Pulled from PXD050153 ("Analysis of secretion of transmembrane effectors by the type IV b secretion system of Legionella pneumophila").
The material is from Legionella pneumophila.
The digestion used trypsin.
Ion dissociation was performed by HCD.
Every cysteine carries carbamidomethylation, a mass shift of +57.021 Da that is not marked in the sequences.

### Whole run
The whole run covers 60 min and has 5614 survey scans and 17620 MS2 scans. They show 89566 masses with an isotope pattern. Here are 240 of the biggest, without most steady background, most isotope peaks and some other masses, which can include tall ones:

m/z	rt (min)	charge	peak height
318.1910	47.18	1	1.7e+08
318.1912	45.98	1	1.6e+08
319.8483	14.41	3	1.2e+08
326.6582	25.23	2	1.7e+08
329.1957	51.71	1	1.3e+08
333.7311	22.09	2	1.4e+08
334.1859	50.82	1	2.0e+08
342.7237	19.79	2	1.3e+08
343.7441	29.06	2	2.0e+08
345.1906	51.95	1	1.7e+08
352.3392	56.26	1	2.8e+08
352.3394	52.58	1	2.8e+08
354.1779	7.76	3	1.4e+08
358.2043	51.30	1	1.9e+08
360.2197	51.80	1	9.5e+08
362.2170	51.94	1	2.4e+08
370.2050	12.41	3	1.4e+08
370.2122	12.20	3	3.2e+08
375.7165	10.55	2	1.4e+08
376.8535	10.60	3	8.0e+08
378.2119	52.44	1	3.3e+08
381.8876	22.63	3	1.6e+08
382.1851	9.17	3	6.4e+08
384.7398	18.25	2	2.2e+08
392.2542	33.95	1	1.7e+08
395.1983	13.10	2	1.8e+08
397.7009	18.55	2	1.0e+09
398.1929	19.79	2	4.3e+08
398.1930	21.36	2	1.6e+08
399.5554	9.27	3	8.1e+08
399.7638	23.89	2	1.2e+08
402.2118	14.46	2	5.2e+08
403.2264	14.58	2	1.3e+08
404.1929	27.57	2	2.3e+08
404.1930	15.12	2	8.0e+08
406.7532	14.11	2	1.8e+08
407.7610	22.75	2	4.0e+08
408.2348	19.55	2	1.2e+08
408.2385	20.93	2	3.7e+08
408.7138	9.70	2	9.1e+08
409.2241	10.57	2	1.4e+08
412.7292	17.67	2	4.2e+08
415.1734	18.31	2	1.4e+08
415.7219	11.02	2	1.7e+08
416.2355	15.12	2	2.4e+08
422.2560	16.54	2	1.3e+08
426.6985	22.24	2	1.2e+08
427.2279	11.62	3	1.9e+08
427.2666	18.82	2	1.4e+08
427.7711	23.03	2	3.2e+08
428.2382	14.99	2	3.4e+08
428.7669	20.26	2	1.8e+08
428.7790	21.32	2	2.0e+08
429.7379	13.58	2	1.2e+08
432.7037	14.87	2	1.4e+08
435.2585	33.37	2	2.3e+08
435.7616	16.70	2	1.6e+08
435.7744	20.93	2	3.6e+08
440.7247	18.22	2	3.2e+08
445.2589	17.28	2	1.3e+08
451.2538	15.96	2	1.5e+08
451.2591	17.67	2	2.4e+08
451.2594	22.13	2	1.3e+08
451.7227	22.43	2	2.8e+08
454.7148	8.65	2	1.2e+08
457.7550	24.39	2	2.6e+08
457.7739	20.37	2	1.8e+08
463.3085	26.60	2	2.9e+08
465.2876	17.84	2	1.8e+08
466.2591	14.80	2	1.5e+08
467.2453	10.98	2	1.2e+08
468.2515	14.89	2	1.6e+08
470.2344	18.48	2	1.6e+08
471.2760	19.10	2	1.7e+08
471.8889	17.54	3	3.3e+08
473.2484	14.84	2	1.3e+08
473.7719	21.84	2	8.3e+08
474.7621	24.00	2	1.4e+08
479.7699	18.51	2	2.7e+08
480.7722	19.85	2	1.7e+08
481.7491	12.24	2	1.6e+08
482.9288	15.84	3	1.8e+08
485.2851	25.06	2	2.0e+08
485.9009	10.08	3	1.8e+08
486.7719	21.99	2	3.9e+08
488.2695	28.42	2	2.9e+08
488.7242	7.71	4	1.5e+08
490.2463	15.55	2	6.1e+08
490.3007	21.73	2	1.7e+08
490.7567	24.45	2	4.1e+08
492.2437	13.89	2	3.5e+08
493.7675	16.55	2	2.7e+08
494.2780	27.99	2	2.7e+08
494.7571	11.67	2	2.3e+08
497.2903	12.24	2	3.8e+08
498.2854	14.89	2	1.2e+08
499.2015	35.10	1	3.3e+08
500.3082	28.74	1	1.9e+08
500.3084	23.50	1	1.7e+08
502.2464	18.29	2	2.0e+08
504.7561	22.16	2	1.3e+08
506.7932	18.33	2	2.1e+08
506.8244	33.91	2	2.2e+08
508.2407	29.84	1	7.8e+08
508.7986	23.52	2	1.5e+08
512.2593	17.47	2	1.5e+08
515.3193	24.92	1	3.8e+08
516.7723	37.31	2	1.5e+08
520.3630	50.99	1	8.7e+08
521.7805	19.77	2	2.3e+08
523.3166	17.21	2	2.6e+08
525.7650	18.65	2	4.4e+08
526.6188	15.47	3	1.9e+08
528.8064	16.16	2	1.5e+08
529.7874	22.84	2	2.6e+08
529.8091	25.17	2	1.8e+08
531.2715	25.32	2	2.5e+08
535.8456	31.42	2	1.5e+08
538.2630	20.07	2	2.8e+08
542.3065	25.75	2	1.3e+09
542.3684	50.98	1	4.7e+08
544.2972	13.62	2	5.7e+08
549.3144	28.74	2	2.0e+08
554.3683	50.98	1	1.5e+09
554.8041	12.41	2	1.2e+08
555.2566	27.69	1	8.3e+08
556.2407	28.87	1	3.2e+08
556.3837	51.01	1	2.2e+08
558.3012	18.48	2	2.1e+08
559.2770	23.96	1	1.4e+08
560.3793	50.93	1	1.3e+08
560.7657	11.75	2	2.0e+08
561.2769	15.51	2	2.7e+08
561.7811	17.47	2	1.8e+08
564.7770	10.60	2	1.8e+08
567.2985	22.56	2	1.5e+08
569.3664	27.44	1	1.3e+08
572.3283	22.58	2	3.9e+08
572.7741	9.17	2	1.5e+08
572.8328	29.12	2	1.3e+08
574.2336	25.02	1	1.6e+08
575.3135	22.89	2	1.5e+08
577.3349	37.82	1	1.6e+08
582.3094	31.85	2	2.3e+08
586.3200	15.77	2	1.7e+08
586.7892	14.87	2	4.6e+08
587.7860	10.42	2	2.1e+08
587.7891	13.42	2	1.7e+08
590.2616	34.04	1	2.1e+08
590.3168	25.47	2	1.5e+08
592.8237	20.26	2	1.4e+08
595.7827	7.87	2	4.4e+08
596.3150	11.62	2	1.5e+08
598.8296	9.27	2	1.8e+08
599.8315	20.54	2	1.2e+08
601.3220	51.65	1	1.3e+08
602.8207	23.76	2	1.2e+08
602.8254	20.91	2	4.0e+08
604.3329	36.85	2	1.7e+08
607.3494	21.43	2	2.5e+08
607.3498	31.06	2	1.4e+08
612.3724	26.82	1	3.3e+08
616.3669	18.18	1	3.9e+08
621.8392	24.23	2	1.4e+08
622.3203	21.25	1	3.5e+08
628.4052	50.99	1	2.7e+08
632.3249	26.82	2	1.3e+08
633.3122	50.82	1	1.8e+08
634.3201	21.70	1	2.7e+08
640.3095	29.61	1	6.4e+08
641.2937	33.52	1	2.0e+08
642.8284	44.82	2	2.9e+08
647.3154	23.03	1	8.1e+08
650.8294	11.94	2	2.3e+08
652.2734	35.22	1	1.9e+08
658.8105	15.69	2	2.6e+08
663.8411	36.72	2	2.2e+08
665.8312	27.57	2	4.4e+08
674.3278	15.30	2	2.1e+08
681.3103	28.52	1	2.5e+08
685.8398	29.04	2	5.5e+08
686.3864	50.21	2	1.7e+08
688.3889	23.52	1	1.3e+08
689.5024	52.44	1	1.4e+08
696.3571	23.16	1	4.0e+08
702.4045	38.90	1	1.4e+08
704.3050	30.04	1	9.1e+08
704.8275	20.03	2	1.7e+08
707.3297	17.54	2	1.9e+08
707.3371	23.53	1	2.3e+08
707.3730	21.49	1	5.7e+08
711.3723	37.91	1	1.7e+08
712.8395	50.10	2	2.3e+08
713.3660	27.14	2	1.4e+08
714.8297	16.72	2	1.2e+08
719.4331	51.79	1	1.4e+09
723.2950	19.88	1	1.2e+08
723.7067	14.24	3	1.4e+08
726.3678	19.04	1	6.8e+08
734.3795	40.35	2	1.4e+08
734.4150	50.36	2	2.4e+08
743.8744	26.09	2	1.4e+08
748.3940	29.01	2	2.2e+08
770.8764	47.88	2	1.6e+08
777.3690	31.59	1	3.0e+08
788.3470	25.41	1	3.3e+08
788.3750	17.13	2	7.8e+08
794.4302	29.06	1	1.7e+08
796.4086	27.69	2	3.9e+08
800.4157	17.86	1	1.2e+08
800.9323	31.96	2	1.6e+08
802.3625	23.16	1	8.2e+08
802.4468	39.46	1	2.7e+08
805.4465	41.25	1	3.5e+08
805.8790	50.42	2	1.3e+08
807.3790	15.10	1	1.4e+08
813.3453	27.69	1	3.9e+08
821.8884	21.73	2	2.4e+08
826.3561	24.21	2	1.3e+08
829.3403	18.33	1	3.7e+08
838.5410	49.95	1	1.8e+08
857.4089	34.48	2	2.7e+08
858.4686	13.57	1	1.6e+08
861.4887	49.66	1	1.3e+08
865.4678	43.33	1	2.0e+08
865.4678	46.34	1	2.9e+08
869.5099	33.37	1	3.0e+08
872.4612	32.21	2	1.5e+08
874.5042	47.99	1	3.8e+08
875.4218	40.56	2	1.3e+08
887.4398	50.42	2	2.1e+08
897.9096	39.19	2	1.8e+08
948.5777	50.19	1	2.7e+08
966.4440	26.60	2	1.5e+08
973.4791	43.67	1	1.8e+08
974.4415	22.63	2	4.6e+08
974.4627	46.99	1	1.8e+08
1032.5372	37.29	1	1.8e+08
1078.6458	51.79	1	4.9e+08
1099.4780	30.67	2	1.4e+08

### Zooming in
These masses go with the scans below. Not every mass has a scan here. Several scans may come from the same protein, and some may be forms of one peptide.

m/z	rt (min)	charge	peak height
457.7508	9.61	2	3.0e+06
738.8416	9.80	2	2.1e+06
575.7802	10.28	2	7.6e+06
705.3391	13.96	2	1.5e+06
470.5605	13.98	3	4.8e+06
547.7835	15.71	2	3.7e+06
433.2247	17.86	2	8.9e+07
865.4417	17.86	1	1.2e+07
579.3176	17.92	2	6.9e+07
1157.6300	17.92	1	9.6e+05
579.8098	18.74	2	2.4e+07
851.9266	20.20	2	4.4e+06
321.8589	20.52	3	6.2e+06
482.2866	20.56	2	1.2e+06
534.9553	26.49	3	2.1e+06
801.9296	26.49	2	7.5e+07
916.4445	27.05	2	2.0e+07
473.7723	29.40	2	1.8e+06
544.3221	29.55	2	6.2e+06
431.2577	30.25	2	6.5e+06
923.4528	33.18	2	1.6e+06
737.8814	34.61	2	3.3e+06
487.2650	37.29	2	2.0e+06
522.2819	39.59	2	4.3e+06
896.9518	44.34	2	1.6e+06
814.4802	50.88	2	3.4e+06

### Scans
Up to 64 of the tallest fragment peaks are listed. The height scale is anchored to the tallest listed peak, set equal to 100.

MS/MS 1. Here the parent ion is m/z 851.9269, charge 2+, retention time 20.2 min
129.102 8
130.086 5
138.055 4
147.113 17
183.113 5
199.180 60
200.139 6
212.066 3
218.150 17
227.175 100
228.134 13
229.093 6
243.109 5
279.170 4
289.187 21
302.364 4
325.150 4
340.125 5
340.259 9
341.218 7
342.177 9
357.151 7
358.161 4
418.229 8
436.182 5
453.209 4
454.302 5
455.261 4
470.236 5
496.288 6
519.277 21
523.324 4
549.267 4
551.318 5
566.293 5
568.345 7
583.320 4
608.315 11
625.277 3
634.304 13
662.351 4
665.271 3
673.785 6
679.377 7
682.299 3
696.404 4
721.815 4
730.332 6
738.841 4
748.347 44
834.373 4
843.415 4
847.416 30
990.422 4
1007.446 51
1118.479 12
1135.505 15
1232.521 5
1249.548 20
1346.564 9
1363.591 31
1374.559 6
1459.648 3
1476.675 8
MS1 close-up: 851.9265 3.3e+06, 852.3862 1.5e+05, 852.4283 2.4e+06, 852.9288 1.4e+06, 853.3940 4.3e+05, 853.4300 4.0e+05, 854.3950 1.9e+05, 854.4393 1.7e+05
Explained peaks: y1 147.113; y2 218.150; y3 289.187; y4 418.229; y5 519.277; y6 634.304; y7 748.347; y8 847.416; y9 1007.446; y10 1135.505; y11 1249.548; y11++ 625.277; y12 1363.591; y12++ 682.299; y13 1476.675; y13++ 738.841; b2 227.175; b3 340.259; b4 454.302; b5 568.345; b6 696.404; y1-H2O 129.102; y1-NH3 130.086; y2-H2O 200.139; y7-H2O 730.332; y9-NH3 990.422; y10-NH3 1118.479; y11-NH3 1232.521; y12-NH3 1346.564; y12-NH3++ 673.785; y13-NH3 1459.648; b5-NH3 551.318; b6-NH3 679.377; a2 199.180; precursor-NH3++ 843.415; internal IN 228.134; internal NN 229.093; internal NQ 243.109; internal LIN 341.218; internal INN 342.177; internal NNQ 357.151; internal LINN 455.261; internal INNQ 470.236
Call: ILINNQCVNDTEAAK (high, 99%)

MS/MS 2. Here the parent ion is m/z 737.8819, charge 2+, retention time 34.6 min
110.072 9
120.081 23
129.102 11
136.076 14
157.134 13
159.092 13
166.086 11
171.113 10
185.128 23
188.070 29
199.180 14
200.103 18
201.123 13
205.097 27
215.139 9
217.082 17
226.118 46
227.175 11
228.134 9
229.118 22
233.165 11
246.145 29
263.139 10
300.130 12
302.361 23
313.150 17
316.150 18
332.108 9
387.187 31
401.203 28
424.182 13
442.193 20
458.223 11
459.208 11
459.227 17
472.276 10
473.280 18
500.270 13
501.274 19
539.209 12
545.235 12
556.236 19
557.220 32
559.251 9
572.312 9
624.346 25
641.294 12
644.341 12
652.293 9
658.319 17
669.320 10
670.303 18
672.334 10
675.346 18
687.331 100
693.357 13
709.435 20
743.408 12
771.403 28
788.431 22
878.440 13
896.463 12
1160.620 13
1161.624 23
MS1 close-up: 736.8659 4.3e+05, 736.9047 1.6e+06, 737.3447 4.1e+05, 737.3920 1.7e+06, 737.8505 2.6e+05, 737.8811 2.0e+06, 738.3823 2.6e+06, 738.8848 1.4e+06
Explained peaks: y2 246.145; y6 687.331; b2 227.175; b7 788.431; y2-H2O 228.134; y2-NH3 229.118; y6-H2O 669.320; y6-NH3 670.303; b6-NH3 672.334; b7-NH3 771.403; a2 199.180; internal GNQ 300.130; internal PQS 313.150; internal PQSE 442.193; internal PQSEN 556.236; Imm-Y 136.076
Call: LLGNQYVPQSENL (medium, 80%)

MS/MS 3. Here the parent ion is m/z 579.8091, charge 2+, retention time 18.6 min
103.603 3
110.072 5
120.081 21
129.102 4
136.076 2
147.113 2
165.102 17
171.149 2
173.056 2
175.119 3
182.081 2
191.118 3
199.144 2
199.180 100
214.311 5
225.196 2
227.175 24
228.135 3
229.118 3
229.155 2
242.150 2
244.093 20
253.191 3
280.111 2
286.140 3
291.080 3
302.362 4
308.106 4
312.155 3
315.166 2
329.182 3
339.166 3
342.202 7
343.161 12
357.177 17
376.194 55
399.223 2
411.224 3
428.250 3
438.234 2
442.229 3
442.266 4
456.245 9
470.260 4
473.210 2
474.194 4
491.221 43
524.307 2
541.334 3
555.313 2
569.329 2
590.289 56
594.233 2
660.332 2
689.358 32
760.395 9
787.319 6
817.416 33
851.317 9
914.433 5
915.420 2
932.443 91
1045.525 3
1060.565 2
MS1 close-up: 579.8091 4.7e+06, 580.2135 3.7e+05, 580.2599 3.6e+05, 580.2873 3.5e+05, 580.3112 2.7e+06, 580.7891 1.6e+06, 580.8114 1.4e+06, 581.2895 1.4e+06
Explained peaks: y1 175.119; y4 376.194; y5 491.221; y6 590.289; y7 689.358; y8 760.395; y9 817.416; y10 932.443; y11 1045.525; b2 227.175; b3 342.202; b4 399.223; b5 470.260; b6 569.329; y5-H2O 473.210; y5-NH3 474.194; y10-H2O 914.433; y10-NH3 915.420; a2 199.180; a5 442.266; a6 541.334; internal VV-CO 171.149; internal DG 173.056; internal VV 199.144; internal GAV 228.135; internal ID 229.118; internal DGA 244.093; internal IDG 286.140; internal DGAV 343.161; internal IDGA 357.177
Call: LIDGAVVN[Deamidated]GSGR (high, 99%)

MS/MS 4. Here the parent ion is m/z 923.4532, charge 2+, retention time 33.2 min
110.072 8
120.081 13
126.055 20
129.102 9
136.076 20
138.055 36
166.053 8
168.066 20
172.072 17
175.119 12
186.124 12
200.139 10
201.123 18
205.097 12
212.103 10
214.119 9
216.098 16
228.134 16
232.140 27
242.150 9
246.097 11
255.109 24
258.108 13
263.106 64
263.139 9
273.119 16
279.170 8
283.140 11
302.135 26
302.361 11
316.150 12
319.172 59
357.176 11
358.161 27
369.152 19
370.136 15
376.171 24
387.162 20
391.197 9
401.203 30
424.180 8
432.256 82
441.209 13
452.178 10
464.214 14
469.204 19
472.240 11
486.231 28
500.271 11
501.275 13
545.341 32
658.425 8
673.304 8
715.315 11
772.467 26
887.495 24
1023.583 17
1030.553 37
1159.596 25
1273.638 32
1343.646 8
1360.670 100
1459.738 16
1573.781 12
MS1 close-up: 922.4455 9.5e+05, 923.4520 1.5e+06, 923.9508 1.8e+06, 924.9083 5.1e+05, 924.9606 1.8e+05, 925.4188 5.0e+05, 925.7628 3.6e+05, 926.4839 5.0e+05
Explained peaks: y1 175.119; y2 232.140; y3 319.172; y4 432.256; y5 545.341; y6 658.425; y7 772.467; y8 887.495; y9 1030.553; y10 1159.596; y11 1273.638; y12 1360.670; y13 1459.738; y14 1573.781; b2 172.072; b3 273.119; b4 387.162; b5 486.231; y12-NH3 1343.646; b3-H2O 255.109; b4-H2O 369.152; b4-NH3 370.136; b5-NH3 469.204; internal NV-CO 186.124; internal NL-CO 200.139; internal LS 201.123; internal NV 214.119; internal TN 216.098; internal NL 228.134
Call: NGTNVSNEE[Methyl]DNLILSGR (fairly high, 90%)

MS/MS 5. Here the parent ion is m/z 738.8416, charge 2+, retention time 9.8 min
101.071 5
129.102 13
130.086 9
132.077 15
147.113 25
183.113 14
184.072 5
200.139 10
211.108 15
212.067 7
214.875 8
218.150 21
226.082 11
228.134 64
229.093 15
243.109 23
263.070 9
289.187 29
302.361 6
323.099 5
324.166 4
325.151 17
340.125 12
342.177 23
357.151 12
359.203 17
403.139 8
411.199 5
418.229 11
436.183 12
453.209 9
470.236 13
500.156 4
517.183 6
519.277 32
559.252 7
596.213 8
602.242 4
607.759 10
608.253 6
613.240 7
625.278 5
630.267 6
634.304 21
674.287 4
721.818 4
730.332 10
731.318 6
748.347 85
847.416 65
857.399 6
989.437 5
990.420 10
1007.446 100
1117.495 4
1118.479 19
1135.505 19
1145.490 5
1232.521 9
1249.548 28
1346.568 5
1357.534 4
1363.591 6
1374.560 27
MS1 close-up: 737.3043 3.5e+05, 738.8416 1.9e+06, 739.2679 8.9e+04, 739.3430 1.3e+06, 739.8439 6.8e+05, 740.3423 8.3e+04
Compared with scan 1, the neutral mass is about 226.17 Da lighter. Recurring here: scan 1's y6, y7, y8, y9, y10, y11, y11++ and y12. Moved by the same mass: scan 1's b4 to 228.134 (b2 here), b5 to 342.177 (b3 here), b6 to 470.236 (b4 here).
Explained peaks: y1 147.113; y2 218.150; y3 289.187; y4 418.229; y5 519.277; y6 634.304; y7 748.347; y8 847.416; y9 1007.446; y10 1135.505; y11 1249.548; y11++ 625.278; y12 1363.591; b2 228.134; b3 342.177; b4 470.236; b5 630.267; y1-H2O 129.102; y1-NH3 130.086; y7-NH3 731.318; y9-H2O 989.437; y9-NH3 990.420; y10-H2O 1117.495; y10-NH3 1118.479; y10-H2O++ 559.252; y11-NH3 1232.521; y12-NH3 1346.568; b2-NH3 211.108; b3-H2O 324.166; b3-NH3 325.151; b4-NH3 453.209; b5-NH3 613.240; a2 200.139; precursor-NH3++ 730.332; internal NN 229.093; internal NQ 243.109; internal NNQ 357.151; internal NQC 403.139; internal NNQC 517.183; Imm-Q 101.071
Call: INNQCVNDTEAAK (high, 99%)

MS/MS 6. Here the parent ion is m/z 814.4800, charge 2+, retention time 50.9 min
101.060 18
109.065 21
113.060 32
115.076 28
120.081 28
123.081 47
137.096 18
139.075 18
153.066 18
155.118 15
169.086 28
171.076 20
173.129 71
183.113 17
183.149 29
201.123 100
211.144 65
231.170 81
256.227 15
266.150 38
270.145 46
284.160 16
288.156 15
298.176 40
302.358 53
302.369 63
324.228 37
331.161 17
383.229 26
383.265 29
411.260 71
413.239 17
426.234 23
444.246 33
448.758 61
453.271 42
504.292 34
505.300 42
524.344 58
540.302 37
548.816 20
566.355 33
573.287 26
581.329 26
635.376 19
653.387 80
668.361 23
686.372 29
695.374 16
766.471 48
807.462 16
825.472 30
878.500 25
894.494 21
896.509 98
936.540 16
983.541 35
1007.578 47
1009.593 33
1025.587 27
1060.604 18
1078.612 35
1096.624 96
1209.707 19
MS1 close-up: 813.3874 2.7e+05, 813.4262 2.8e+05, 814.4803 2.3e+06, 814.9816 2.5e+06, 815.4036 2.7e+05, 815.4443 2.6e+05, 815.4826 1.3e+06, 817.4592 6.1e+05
Explained peaks: y2 231.170; b2 201.123; b3 298.176; b4 411.260; b5 524.344; b6 653.387; b7 766.471; b10 1025.587; b11 1096.624; b12 1209.707; b2-H2O 183.113; b6-H2O 635.376; b9-H2O 936.540; b10-H2O 1007.578; b11-H2O 1078.612; a2 173.129; a4 383.265; internal STV-H2O 270.145; internal STV 288.156; internal PLI 324.228; internal STAA 331.161; internal PLIE 453.271; internal PLIEL 566.355
Call: ISPLIELSTAALSTVL (high, 99%)

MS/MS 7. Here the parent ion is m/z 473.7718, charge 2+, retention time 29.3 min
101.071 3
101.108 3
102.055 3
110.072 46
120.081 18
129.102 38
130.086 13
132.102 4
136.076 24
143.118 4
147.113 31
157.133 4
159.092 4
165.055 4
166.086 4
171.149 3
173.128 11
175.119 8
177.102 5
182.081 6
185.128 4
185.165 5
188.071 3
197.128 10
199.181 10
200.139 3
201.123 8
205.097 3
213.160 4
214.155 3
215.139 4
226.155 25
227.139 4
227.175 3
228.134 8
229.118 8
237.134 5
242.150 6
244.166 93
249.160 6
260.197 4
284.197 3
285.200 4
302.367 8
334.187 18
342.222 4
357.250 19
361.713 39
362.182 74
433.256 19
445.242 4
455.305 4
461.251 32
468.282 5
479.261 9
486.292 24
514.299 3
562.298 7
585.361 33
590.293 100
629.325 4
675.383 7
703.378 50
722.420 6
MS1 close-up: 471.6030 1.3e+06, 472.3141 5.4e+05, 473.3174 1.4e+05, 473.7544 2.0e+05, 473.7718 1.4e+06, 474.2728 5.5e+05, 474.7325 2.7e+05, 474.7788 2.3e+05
Explained peaks: y1 147.113; y2 244.166; y3 357.250; y4 486.292; y5 585.361; y6 722.420; y6++ 361.713; b3 362.182; b4 461.251; b5 590.293; b6 703.378; y1-H2O 129.102; y1-NH3 130.086; y2-H2O 226.155; y2-NH3 227.139; y4-H2O 468.282; a2 197.128; a3 334.187; a4 433.256; a5 562.298; a6 675.383; internal VE-CO 201.123; internal VE 229.118; internal HV 237.134; internal LHVE 479.261; Imm-Q 101.071; Imm-K 101.108; Imm-E 102.055; Imm-H 110.072
Call: [Gln->pyro-Glu]-QLHVELPK (high, 99%)

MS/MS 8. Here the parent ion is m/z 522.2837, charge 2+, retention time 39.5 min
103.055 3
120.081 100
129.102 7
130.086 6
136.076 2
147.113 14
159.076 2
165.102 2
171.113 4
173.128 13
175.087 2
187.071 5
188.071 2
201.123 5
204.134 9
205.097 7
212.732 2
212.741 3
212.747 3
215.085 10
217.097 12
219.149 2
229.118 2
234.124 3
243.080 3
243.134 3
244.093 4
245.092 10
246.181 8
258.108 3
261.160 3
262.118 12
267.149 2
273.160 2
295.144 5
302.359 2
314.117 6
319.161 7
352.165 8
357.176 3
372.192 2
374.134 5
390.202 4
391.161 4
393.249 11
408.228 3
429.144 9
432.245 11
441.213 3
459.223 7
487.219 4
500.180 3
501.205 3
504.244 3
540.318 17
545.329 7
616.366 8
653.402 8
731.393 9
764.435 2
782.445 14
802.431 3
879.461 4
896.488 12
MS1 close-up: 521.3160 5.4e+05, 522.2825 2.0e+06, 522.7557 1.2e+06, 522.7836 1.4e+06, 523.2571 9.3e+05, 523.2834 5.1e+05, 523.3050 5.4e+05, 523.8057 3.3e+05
Explained peaks: y1 147.113; y2 246.181; y3 393.249; y4 540.318; y5 653.402; y6 782.445; y7 896.488; b2 262.118; b3 391.161; b4 504.244; y1-H2O 129.102; y1-NH3 130.086; y6-H2O 764.435; y7-NH3 879.461; b2-NH3 245.092; b3-NH3 374.134; b4-NH3 487.219; a2 234.124; internal EL 243.134; internal NE 244.093; internal LF 261.160; internal FF-CO 267.149; internal FF 295.144; internal NEL 357.176; internal ELF-H2O 372.192; internal ELF 390.202; internal LFF 408.228; Imm-F 120.081
Call: FNELFFVK (high, 99%)

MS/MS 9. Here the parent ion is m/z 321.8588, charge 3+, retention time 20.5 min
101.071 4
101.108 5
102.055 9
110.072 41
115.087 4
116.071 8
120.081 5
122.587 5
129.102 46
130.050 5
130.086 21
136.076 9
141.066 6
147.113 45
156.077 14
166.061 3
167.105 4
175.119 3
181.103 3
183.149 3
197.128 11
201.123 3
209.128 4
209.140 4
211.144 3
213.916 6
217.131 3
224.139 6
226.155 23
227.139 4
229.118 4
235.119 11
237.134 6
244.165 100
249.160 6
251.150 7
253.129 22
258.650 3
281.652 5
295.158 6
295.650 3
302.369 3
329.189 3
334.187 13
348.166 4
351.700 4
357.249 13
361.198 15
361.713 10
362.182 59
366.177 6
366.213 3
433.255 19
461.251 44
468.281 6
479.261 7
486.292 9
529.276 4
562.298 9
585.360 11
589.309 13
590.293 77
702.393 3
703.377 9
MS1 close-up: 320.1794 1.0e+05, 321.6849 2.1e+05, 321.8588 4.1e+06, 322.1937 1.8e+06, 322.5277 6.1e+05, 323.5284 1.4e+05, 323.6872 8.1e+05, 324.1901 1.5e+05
Against scan 7, this peptide measures about 17.03 Da heavier. The peaks in common include scan 7's y1, y2, y3, y4, y5 and y6++.
Explained peaks: y1 147.113; y2 244.165; y2++ 122.587; y3 357.249; y4 486.292; y5 585.360; y6++ 361.713; y1-H2O 129.102; y1-NH3 130.086; y2-H2O 226.155; y2-NH3 227.139; y4-H2O 468.281; b2-H2O 224.139; b3-H2O 361.198; b3-NH3 362.182; b3-H2O++ 181.103; b4-NH3 461.251; b5-H2O 589.309; b5-NH3 590.293; b5-H2O++ 295.158; b5-NH3++ 295.650; b6-H2O 702.393; b6-NH3 703.377; b6-H2O++ 351.700; a1 101.071; internal LP-CO 183.149; internal VE-CO 201.123; internal HV-CO 209.140; internal LP 211.144; internal VE 229.118; internal HV 237.134; internal LH 251.150; internal HVE-H2O 348.166; internal HVE 366.177; internal LHVE 479.261; Imm-K 101.108; Imm-E 102.055; Imm-H 110.072
Call: QLHVELPK (high, 99%)

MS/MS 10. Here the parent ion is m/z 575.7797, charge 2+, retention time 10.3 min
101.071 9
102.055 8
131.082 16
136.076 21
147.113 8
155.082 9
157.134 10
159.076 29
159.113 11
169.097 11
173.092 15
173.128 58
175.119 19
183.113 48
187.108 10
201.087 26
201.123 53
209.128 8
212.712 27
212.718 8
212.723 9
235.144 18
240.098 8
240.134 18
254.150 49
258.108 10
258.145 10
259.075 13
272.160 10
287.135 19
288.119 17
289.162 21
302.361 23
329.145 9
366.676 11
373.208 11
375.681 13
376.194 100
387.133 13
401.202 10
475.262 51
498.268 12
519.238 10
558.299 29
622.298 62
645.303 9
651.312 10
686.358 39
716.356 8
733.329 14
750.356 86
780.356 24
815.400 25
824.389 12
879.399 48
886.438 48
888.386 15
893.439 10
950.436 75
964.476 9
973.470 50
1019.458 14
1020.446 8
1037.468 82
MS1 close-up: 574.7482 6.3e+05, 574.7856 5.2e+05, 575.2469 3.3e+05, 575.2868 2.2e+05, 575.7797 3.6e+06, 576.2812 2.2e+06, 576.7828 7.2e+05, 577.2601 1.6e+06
Explained peaks: y1 175.119; y2 289.162; y3 376.194; y4 475.262; y5 622.298; y6 750.356; y6++ 375.681; y7 879.399; y8 950.436; y9 1037.468; y9++ 519.238; b2 201.123; b3 272.160; b4 401.202; y5-CH4SO 558.299; y6-CH4SO 686.358; y6-NH3 733.329; y6-H2O++ 366.676; y7-CH4SO 815.400; y8-CH4SO 886.438; y9-CH4SO 973.470; y9-H2O 1019.458; y9-NH3 1020.446; b2-H2O 183.113; b3-H2O 254.150; a2 173.128; a4 373.208; internal SA-CO 131.082; internal SA 159.076; internal VS-CO 159.113; internal VS-H2O 169.097; internal AE-CO 173.092; internal VS 187.108; internal AE 201.087; internal EQ-H2O 240.098; internal EQ 258.108; internal SAE 288.119; internal AEQ 329.145; Imm-Q 101.071; Imm-E 102.055
Call: ISAEQM[Oxidation]VSNR (high, 99%)

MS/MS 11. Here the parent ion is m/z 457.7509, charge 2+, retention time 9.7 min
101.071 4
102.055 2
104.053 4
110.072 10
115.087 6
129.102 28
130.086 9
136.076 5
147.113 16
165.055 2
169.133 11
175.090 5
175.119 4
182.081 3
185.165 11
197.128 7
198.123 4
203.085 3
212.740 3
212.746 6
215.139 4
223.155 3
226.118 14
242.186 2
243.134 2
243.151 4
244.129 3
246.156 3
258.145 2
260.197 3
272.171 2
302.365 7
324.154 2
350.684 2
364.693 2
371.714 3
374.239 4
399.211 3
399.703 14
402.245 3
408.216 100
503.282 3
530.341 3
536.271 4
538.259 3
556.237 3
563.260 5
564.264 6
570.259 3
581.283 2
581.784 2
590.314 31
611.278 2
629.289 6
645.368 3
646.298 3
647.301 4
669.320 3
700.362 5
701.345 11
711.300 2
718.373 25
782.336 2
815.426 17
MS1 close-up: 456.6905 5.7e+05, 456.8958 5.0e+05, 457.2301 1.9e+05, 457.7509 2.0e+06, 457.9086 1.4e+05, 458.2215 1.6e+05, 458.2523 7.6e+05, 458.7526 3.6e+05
Explained peaks: y1 147.113; y2 260.197; y3 374.239; y4 503.282; y5 590.314; y6 718.373; y7 815.426; y7++ 408.216; b2 197.128; y1-H2O 129.102; y1-NH3 130.086; y2-H2O 242.186; y6-H2O 700.362; y6-NH3 701.345; y6-H2O++ 350.684; y7-H2O++ 399.211; y7-NH3++ 399.703; a2 169.133; internal PQ-CO 198.123; internal PQ 226.118; internal PQSEN 556.237; internal PQSENL 669.320; Imm-Q 101.071; Imm-E 102.055
Call: VPQSENLK (high, 99%)

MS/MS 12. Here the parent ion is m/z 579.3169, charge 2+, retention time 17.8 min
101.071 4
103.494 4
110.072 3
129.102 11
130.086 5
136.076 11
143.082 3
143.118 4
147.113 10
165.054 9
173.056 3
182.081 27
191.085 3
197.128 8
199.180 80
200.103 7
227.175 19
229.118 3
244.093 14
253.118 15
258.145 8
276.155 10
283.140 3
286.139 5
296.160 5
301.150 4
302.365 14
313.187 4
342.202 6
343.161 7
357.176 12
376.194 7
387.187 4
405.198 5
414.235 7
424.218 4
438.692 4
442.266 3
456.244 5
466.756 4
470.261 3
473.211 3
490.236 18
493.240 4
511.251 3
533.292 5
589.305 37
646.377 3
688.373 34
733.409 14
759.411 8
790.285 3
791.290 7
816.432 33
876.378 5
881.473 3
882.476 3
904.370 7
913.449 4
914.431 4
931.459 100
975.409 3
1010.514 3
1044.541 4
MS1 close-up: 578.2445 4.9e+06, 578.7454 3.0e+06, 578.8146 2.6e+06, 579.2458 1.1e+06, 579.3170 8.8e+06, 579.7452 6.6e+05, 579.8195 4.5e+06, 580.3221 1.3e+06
Against scan 3, the neutral mass is about 0.98 Da lighter. Shared peaks include scan 3's b2, b3, b5 and y4. Moved by the same mass: scan 3's y5 to 490.236, y6 to 589.305, y7 to 688.373, y8 to 759.411, y9 to 816.432.
Explained peaks: y4 376.194; y5 490.236; y6 589.305; y7 688.373; y8 759.411; y9 816.432; y10 931.459; y11 1044.541; b2 227.175; b3 342.202; b5 470.261; y5-NH3 473.211; y10-H2O 913.449; y10-NH3 914.431; a2 199.180; a5 442.266; internal DG 173.056; internal ID 229.118; internal DGA 244.093; internal IDG 286.139; internal VVN 313.187; internal DGAV 343.161; internal IDGA 357.176
Call: LIDGAVVNGSGR (high, 99%)

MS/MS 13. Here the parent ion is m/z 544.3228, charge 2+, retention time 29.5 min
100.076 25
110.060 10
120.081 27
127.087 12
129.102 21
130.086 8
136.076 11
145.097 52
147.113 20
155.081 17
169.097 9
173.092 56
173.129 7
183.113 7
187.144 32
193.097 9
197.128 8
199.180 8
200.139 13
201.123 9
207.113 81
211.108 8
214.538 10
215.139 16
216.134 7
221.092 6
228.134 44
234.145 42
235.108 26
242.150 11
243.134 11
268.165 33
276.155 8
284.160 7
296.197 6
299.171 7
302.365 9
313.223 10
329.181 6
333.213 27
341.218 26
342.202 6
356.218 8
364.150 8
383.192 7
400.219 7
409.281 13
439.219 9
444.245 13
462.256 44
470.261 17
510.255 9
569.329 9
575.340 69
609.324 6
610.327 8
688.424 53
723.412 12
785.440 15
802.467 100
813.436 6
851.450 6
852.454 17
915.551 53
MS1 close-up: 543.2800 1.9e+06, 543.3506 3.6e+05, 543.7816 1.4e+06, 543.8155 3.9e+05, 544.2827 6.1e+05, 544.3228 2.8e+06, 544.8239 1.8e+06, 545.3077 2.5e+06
Explained peaks: y1 147.113; y2 234.145; y3 333.213; y4 462.256; y5 575.340; y6 688.424; y7 802.467; y8 915.551; b2 173.092; b4 400.219; y1-H2O 129.102; y1-NH3 130.086; y2-H2O 216.134; y4-H2O 444.245; y7-NH3 785.440; b2-H2O 155.081; b3-H2O 268.165; b4-NH3 383.192; a2 145.097; internal TL-CO 187.144; internal TL-H2O 197.128; internal LN-CO 200.139; internal TL 215.139; internal LN 228.134; internal IE 243.134; internal TLN 329.181; internal LNL 341.218; internal IEV 342.202; internal LIE 356.218; internal NLIE 470.261
Call: ATLNLIEVSK (high, 99%)
Likely also present: SFELVAYEK, charge 2, m/z 543.28; its peaks: b2 235.108; y2 276.155; b3 364.150; y3 439.219; y4 510.255; y5 609.324; y7 851.450

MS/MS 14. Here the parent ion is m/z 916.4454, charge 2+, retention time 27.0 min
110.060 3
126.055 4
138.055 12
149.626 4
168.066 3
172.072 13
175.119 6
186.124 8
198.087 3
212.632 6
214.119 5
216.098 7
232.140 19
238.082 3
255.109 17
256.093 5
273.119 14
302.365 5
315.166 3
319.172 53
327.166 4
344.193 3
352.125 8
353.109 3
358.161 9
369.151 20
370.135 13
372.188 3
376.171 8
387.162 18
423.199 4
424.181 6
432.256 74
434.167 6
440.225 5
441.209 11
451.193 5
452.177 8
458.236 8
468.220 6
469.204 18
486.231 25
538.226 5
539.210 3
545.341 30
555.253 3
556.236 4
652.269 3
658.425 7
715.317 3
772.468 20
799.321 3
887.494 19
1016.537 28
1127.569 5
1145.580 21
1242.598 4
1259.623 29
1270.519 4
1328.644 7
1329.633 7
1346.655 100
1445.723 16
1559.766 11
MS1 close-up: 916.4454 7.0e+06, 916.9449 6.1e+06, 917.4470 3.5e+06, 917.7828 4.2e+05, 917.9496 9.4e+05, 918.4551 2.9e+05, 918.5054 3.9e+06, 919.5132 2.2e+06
Against scan 4, the neutral mass is about 14.02 Da lighter. The peaks in common include scan 4's y1, y2, y3, y4, y5, y6, y7 and y8. Shifted by that mass: that scan's y9 to 1016.537, y10 to 1145.580, y11 to 1259.623, y12 to 1346.655, y13 to 1445.723.
Explained peaks: y1 175.119; y2 232.140; y3 319.172; y4 432.256; y5 545.341; y6 658.425; y7 772.468; y8 887.494; y9 1016.537; y10 1145.580; y11 1259.623; y12 1346.655; y13 1445.723; y14 1559.766; b2 172.072; b3 273.119; b4 387.162; b5 486.231; y10-H2O 1127.569; y11-NH3 1242.598; y12-H2O 1328.644; y12-NH3 1329.633; b3-H2O 255.109; b3-NH3 256.093; b4-H2O 369.151; b4-NH3 370.135; b5-H2O 468.220; b5-NH3 469.204; b6-H2O 555.253; b6-NH3 556.236; b8-NH3 799.321; b12-NH3 1270.519; a5 458.236; internal NV-CO 186.124; internal TN-H2O 198.087; internal NV 214.119; internal TN 216.098; internal TNV 315.166; internal GTNV 372.188
Call: NGTNVSNEEDNLILSGR (high, 99%)

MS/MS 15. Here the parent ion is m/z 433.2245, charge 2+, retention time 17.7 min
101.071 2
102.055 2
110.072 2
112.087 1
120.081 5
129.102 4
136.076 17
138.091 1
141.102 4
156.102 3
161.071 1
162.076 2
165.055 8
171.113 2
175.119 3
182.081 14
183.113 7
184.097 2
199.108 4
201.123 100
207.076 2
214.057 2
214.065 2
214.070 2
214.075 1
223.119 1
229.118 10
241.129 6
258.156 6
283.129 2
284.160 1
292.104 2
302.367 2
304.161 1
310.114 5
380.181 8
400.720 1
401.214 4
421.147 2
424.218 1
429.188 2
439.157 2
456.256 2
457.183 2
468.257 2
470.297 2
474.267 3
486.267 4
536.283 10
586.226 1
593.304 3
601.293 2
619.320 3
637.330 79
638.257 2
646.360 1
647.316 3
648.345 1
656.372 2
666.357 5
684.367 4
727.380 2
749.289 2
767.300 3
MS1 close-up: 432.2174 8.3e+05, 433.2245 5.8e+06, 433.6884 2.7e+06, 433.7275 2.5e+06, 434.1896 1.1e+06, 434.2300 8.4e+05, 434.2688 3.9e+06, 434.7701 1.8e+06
Explained peaks: y1 182.081; y2 283.129; y3 380.181; y4 536.283; y5 637.330; b2 229.118; b4 486.267; b6 684.367; y5-H2O 619.320; b4-H2O 468.257; b6-H2O 666.357; a2 201.123; a6 656.372; precursor-H2O++ 424.218; internal PT-CO 171.113; internal PT 199.108; internal TR 258.156; internal TRPT 456.256; Imm-R-NH3 112.087; Imm-Y 136.076
Call: DLTRPTY (high, 98%)

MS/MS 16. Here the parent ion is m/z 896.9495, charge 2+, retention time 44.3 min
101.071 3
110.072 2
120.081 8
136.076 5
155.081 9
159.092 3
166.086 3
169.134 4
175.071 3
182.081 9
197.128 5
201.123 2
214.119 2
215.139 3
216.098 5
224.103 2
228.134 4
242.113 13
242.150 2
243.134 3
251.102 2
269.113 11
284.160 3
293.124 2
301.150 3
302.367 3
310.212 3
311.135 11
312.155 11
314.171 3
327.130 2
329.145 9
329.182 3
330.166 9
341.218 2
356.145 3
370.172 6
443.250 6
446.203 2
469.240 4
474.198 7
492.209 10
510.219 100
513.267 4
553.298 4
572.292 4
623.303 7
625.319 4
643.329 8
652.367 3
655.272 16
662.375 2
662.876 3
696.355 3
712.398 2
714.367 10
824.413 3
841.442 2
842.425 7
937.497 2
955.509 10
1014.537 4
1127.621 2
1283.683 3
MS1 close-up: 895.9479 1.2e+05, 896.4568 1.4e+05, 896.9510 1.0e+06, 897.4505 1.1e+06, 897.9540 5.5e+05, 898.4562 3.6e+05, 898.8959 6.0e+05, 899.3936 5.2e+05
Explained peaks: y1 182.081; y2 269.113; y3 356.145; y5 510.219; y6 623.303; b3 330.166; b4 443.250; b5 572.292; b6 643.329; b7 714.367; b8 842.425; b9 955.509; b12 1283.683; y2-H2O 251.102; y5-H2O 492.209; b3-H2O 312.155; b6-H2O 625.319; b7-H2O 696.355; b8-H2O 824.413; b9-H2O 937.497; internal PG 155.081; internal SS 175.071; internal TI-H2O 197.128; internal LS 201.123; internal TI 215.139; internal SQ 216.098; internal PGS-H2O 224.103; internal PGS 242.113; internal QL 242.150; internal IE 243.134; internal IEA 314.171; internal PGSS 329.145; internal QLS 329.182; Imm-Q 101.071; Imm-Y 136.076
Call: DTIIEAAQLSQIPGSSY (high, 99%)

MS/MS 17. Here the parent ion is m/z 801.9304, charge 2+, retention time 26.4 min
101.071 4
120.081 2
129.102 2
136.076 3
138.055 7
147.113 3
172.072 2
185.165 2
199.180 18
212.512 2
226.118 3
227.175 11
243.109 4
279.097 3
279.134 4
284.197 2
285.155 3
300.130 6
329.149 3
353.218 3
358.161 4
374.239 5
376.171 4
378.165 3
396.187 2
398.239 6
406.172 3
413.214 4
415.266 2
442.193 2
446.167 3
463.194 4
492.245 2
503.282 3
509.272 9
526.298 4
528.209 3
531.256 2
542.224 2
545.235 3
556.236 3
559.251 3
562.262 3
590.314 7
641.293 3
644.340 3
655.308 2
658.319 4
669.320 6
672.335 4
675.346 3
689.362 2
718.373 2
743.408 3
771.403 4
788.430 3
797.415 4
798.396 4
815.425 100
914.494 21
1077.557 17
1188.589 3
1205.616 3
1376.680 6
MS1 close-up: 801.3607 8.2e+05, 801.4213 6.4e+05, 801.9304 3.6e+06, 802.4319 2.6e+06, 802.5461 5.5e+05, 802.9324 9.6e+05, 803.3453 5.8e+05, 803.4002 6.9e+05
Relative to scan 11, the neutral mass is about 688.36 Da heavier. The peaks in common include that scan's y1, y3, y4, y5, y6 and y7.
Explained peaks: y1 147.113; y3 374.239; y4 503.282; y5 590.314; y6 718.373; y7 815.425; y8 914.494; y9 1077.557; y10 1205.616; y12 1376.680; b2 227.175; b3 284.197; b4 398.239; b5 526.298; b6 689.362; b7 788.430; y1-H2O 129.102; y7-H2O 797.415; y7-NH3 798.396; y10-NH3 1188.589; b5-NH3 509.272; b6-NH3 672.335; b7-NH3 771.403; a2 199.180; internal GN 172.072; internal PQ 226.118; internal NQ 243.109; internal LGN 285.155; internal GNQ 300.130; internal NQY 406.172; internal LGNQ 413.214; internal PQSE 442.193; internal GNQY 463.194; internal PQSEN 556.236; internal PQSENL 669.320; Imm-Q 101.071; Imm-Y 136.076
Call: LLGNQYVPQSENLK (high, 99%)

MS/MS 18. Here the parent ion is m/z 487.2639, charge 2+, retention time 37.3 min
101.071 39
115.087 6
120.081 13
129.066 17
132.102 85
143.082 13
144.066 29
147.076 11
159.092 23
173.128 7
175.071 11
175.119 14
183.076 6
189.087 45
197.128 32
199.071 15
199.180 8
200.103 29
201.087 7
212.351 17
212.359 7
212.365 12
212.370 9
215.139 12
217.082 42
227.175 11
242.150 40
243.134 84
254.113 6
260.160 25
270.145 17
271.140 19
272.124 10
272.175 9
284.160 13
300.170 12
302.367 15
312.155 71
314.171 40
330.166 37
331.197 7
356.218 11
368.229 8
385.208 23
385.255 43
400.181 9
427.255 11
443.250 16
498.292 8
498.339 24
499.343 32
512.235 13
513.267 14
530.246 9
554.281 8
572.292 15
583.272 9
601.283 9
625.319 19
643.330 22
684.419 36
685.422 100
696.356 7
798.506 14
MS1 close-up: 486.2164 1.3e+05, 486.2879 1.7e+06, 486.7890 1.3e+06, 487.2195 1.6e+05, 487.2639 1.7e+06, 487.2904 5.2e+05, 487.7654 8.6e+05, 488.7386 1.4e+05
Compared with scan 16, the neutral mass is about 819.37 Da lighter. Recurring here: that scan's b3, b4, b5 and b6.
Explained peaks: y1 132.102; y2 260.160; y3 331.197; b2 217.082; b3 330.166; b4 443.250; b5 572.292; b6 643.330; y2-H2O 242.150; y2-NH3 243.134; y3-NH3 314.171; y4-NH3 385.208; y5-H2O 513.267; b2-H2O 199.071; b3-H2O 312.155; b5-H2O 554.281; b6-H2O 625.319; b7-H2O 696.356; a2 189.087; internal AA-CO 115.087; internal AA 143.082; internal EA-H2O 183.076; internal TI-H2O 197.128; internal II-CO 199.180; internal AQ 200.103; internal EA 201.087; internal TI 215.139; internal II 227.175; internal EAA-H2O 254.113; internal AAQ 271.140; internal EAA 272.124; internal IIE 356.218; internal EAAQ 400.181; internal IIEA 427.255; Imm-Q 101.071
Call: DTIIEAAQL (high, 99%)

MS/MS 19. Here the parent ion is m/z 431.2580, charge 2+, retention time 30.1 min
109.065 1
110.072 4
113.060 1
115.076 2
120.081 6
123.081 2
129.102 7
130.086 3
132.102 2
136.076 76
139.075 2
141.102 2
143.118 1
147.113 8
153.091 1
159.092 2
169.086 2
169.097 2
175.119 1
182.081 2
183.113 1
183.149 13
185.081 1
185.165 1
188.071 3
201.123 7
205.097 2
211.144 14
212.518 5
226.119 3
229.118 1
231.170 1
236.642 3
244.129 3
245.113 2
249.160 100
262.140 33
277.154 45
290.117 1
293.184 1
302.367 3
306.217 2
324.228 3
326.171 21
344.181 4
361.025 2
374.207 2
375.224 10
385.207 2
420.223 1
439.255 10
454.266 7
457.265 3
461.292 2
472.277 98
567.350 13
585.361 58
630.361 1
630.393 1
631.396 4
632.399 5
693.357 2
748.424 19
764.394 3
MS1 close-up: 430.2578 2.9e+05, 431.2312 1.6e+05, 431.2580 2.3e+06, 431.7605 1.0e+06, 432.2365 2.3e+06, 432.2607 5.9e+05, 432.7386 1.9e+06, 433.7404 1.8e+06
Explained peaks: y1 147.113; y2 262.140; y3 375.224; y4 472.277; y4++ 236.642; y5 585.361; y5++ 293.184; y6 748.424; b2 277.154; y1-H2O 129.102; y1-NH3 130.086; y2-H2O 244.129; y2-NH3 245.113; y4-H2O 454.266; y5-H2O 567.350; a2 249.160; internal LP-CO 183.149; internal LD-CO 201.123; internal LP 211.144; internal LD 229.118; internal LPL 324.228; internal PLD 326.171; internal YLP 374.207; internal LPLD 439.255; Imm-Y 136.076
Call: LYLPLDK (high, 99%)

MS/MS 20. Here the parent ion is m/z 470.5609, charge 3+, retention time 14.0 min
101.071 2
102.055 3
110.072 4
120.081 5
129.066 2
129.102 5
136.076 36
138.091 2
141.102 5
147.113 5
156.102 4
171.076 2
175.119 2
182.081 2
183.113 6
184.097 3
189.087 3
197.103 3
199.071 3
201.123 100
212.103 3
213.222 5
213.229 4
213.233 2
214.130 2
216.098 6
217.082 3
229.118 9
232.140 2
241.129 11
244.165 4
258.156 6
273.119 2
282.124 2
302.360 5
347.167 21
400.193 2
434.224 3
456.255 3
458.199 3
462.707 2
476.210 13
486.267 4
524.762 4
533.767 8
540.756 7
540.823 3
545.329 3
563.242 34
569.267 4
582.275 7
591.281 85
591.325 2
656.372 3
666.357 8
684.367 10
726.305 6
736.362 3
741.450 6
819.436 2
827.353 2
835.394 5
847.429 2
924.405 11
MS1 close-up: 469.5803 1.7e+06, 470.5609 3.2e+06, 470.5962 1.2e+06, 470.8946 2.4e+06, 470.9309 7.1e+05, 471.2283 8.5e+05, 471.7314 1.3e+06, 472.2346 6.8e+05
Against scan 15, this peptide measures about 544.23 Da heavier. Recurring here: scan 15's b2, b4 and b6. Moved by the same mass: scan 15's y1 to 726.305 (y6 here), y2 to 827.353 (y7 here), y3 to 924.405 (y8 here).
Explained peaks: y3 347.167; y4 476.210; y5 563.242; y5++ 282.124; y6 726.305; y7 827.353; y8 924.405; y8++ 462.707; y9++ 540.756; y10++ 591.281; b2 229.118; b4 486.267; b6 684.367; b7 847.429; y2-NH3 273.119; y4-H2O 458.199; y10-H2O++ 582.275; b6-H2O 666.357; a2 201.123; a6 656.372; a7 819.436; internal SQ[Deamidated]-CO 189.087; internal SQ[Deamidated]-H2O 199.071; internal GR 214.130; internal SQ[Deamidated] 217.082; internal TR 258.156; internal TRPT 456.255; Imm-Y 136.076
Call: DLTRPTYSQ[Deamidated]GRD (high, 99%)

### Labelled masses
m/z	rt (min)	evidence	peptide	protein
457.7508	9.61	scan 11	VPQSENLK	hflK
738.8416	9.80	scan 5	INNQCVNDTEAAK	ugpC
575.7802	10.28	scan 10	ISAEQM[Oxidation]VSNR	ugpC
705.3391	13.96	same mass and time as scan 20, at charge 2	DLTRPTYSQ[Deamidated]GRD	hflK
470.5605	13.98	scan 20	DLTRPTYSQ[Deamidated]GRD	hflK
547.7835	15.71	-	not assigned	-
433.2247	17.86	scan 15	DLTRPTY	hflK
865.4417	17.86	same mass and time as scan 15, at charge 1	DLTRPTY	hflK
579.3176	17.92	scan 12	LIDGAVVNGSGR	nuoL
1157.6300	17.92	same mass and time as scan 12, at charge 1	LIDGAVVNGSGR	nuoL
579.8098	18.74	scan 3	LIDGAVVN[Deamidated]GSGR	nuoL
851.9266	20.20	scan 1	ILINNQCVNDTEAAK	ugpC
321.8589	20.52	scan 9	QLHVELPK	ugpC
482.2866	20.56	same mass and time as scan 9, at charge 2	QLHVELPK	ugpC
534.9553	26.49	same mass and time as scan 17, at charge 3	LLGNQYVPQSENLK	hflK
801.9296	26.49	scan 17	LLGNQYVPQSENLK	hflK
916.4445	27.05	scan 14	NGTNVSNEEDNLILSGR	hflK
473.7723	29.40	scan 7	[Gln->pyro-Glu]-QLHVELPK	ugpC
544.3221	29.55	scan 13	ATLNLIEVSK	ugpC
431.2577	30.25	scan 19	LYLPLDK	hflK
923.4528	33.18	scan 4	NGTNVSNEE[Methyl]DNLILSGR	hflK
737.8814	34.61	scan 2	LLGNQYVPQSENL (uncertain)	hflK, if the peptide is right
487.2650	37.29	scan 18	DTIIEAAQL	nuoL
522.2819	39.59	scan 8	FNELFFVK	nuoL
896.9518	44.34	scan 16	DTIIEAAQLSQIPGSSY	nuoL
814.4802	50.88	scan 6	ISPLIELSTAALSTVL	nuoL

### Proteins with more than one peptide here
- Scans 1, 5, 7, 9, 10 and 13: 5 peptides of Sn-glycerol-3-phosphate ABC transporter ATP-binding protein UgpC (ugpC, A0A128ZK15). These scans cover residues 2-11, 60-74 and 327-344 of its 363 residues.
- Scans 3, 6, 8, 12, 16 and 18: 5 peptides of NADH-quinone oxidoreductase subunit L (nuoL, A0A4Q5N984). These scans cover residues 283-298, 413-429, 584-591 and 608-619 of its 657 residues.
- Scans 4, 11, 14, 15, 17, 19 and 20: 6 peptides of Protein HflK (hflK, Q5ZY88). These scans cover residues 328-348 and 352-380 of its 380 residues. Scan 2 may belong here too.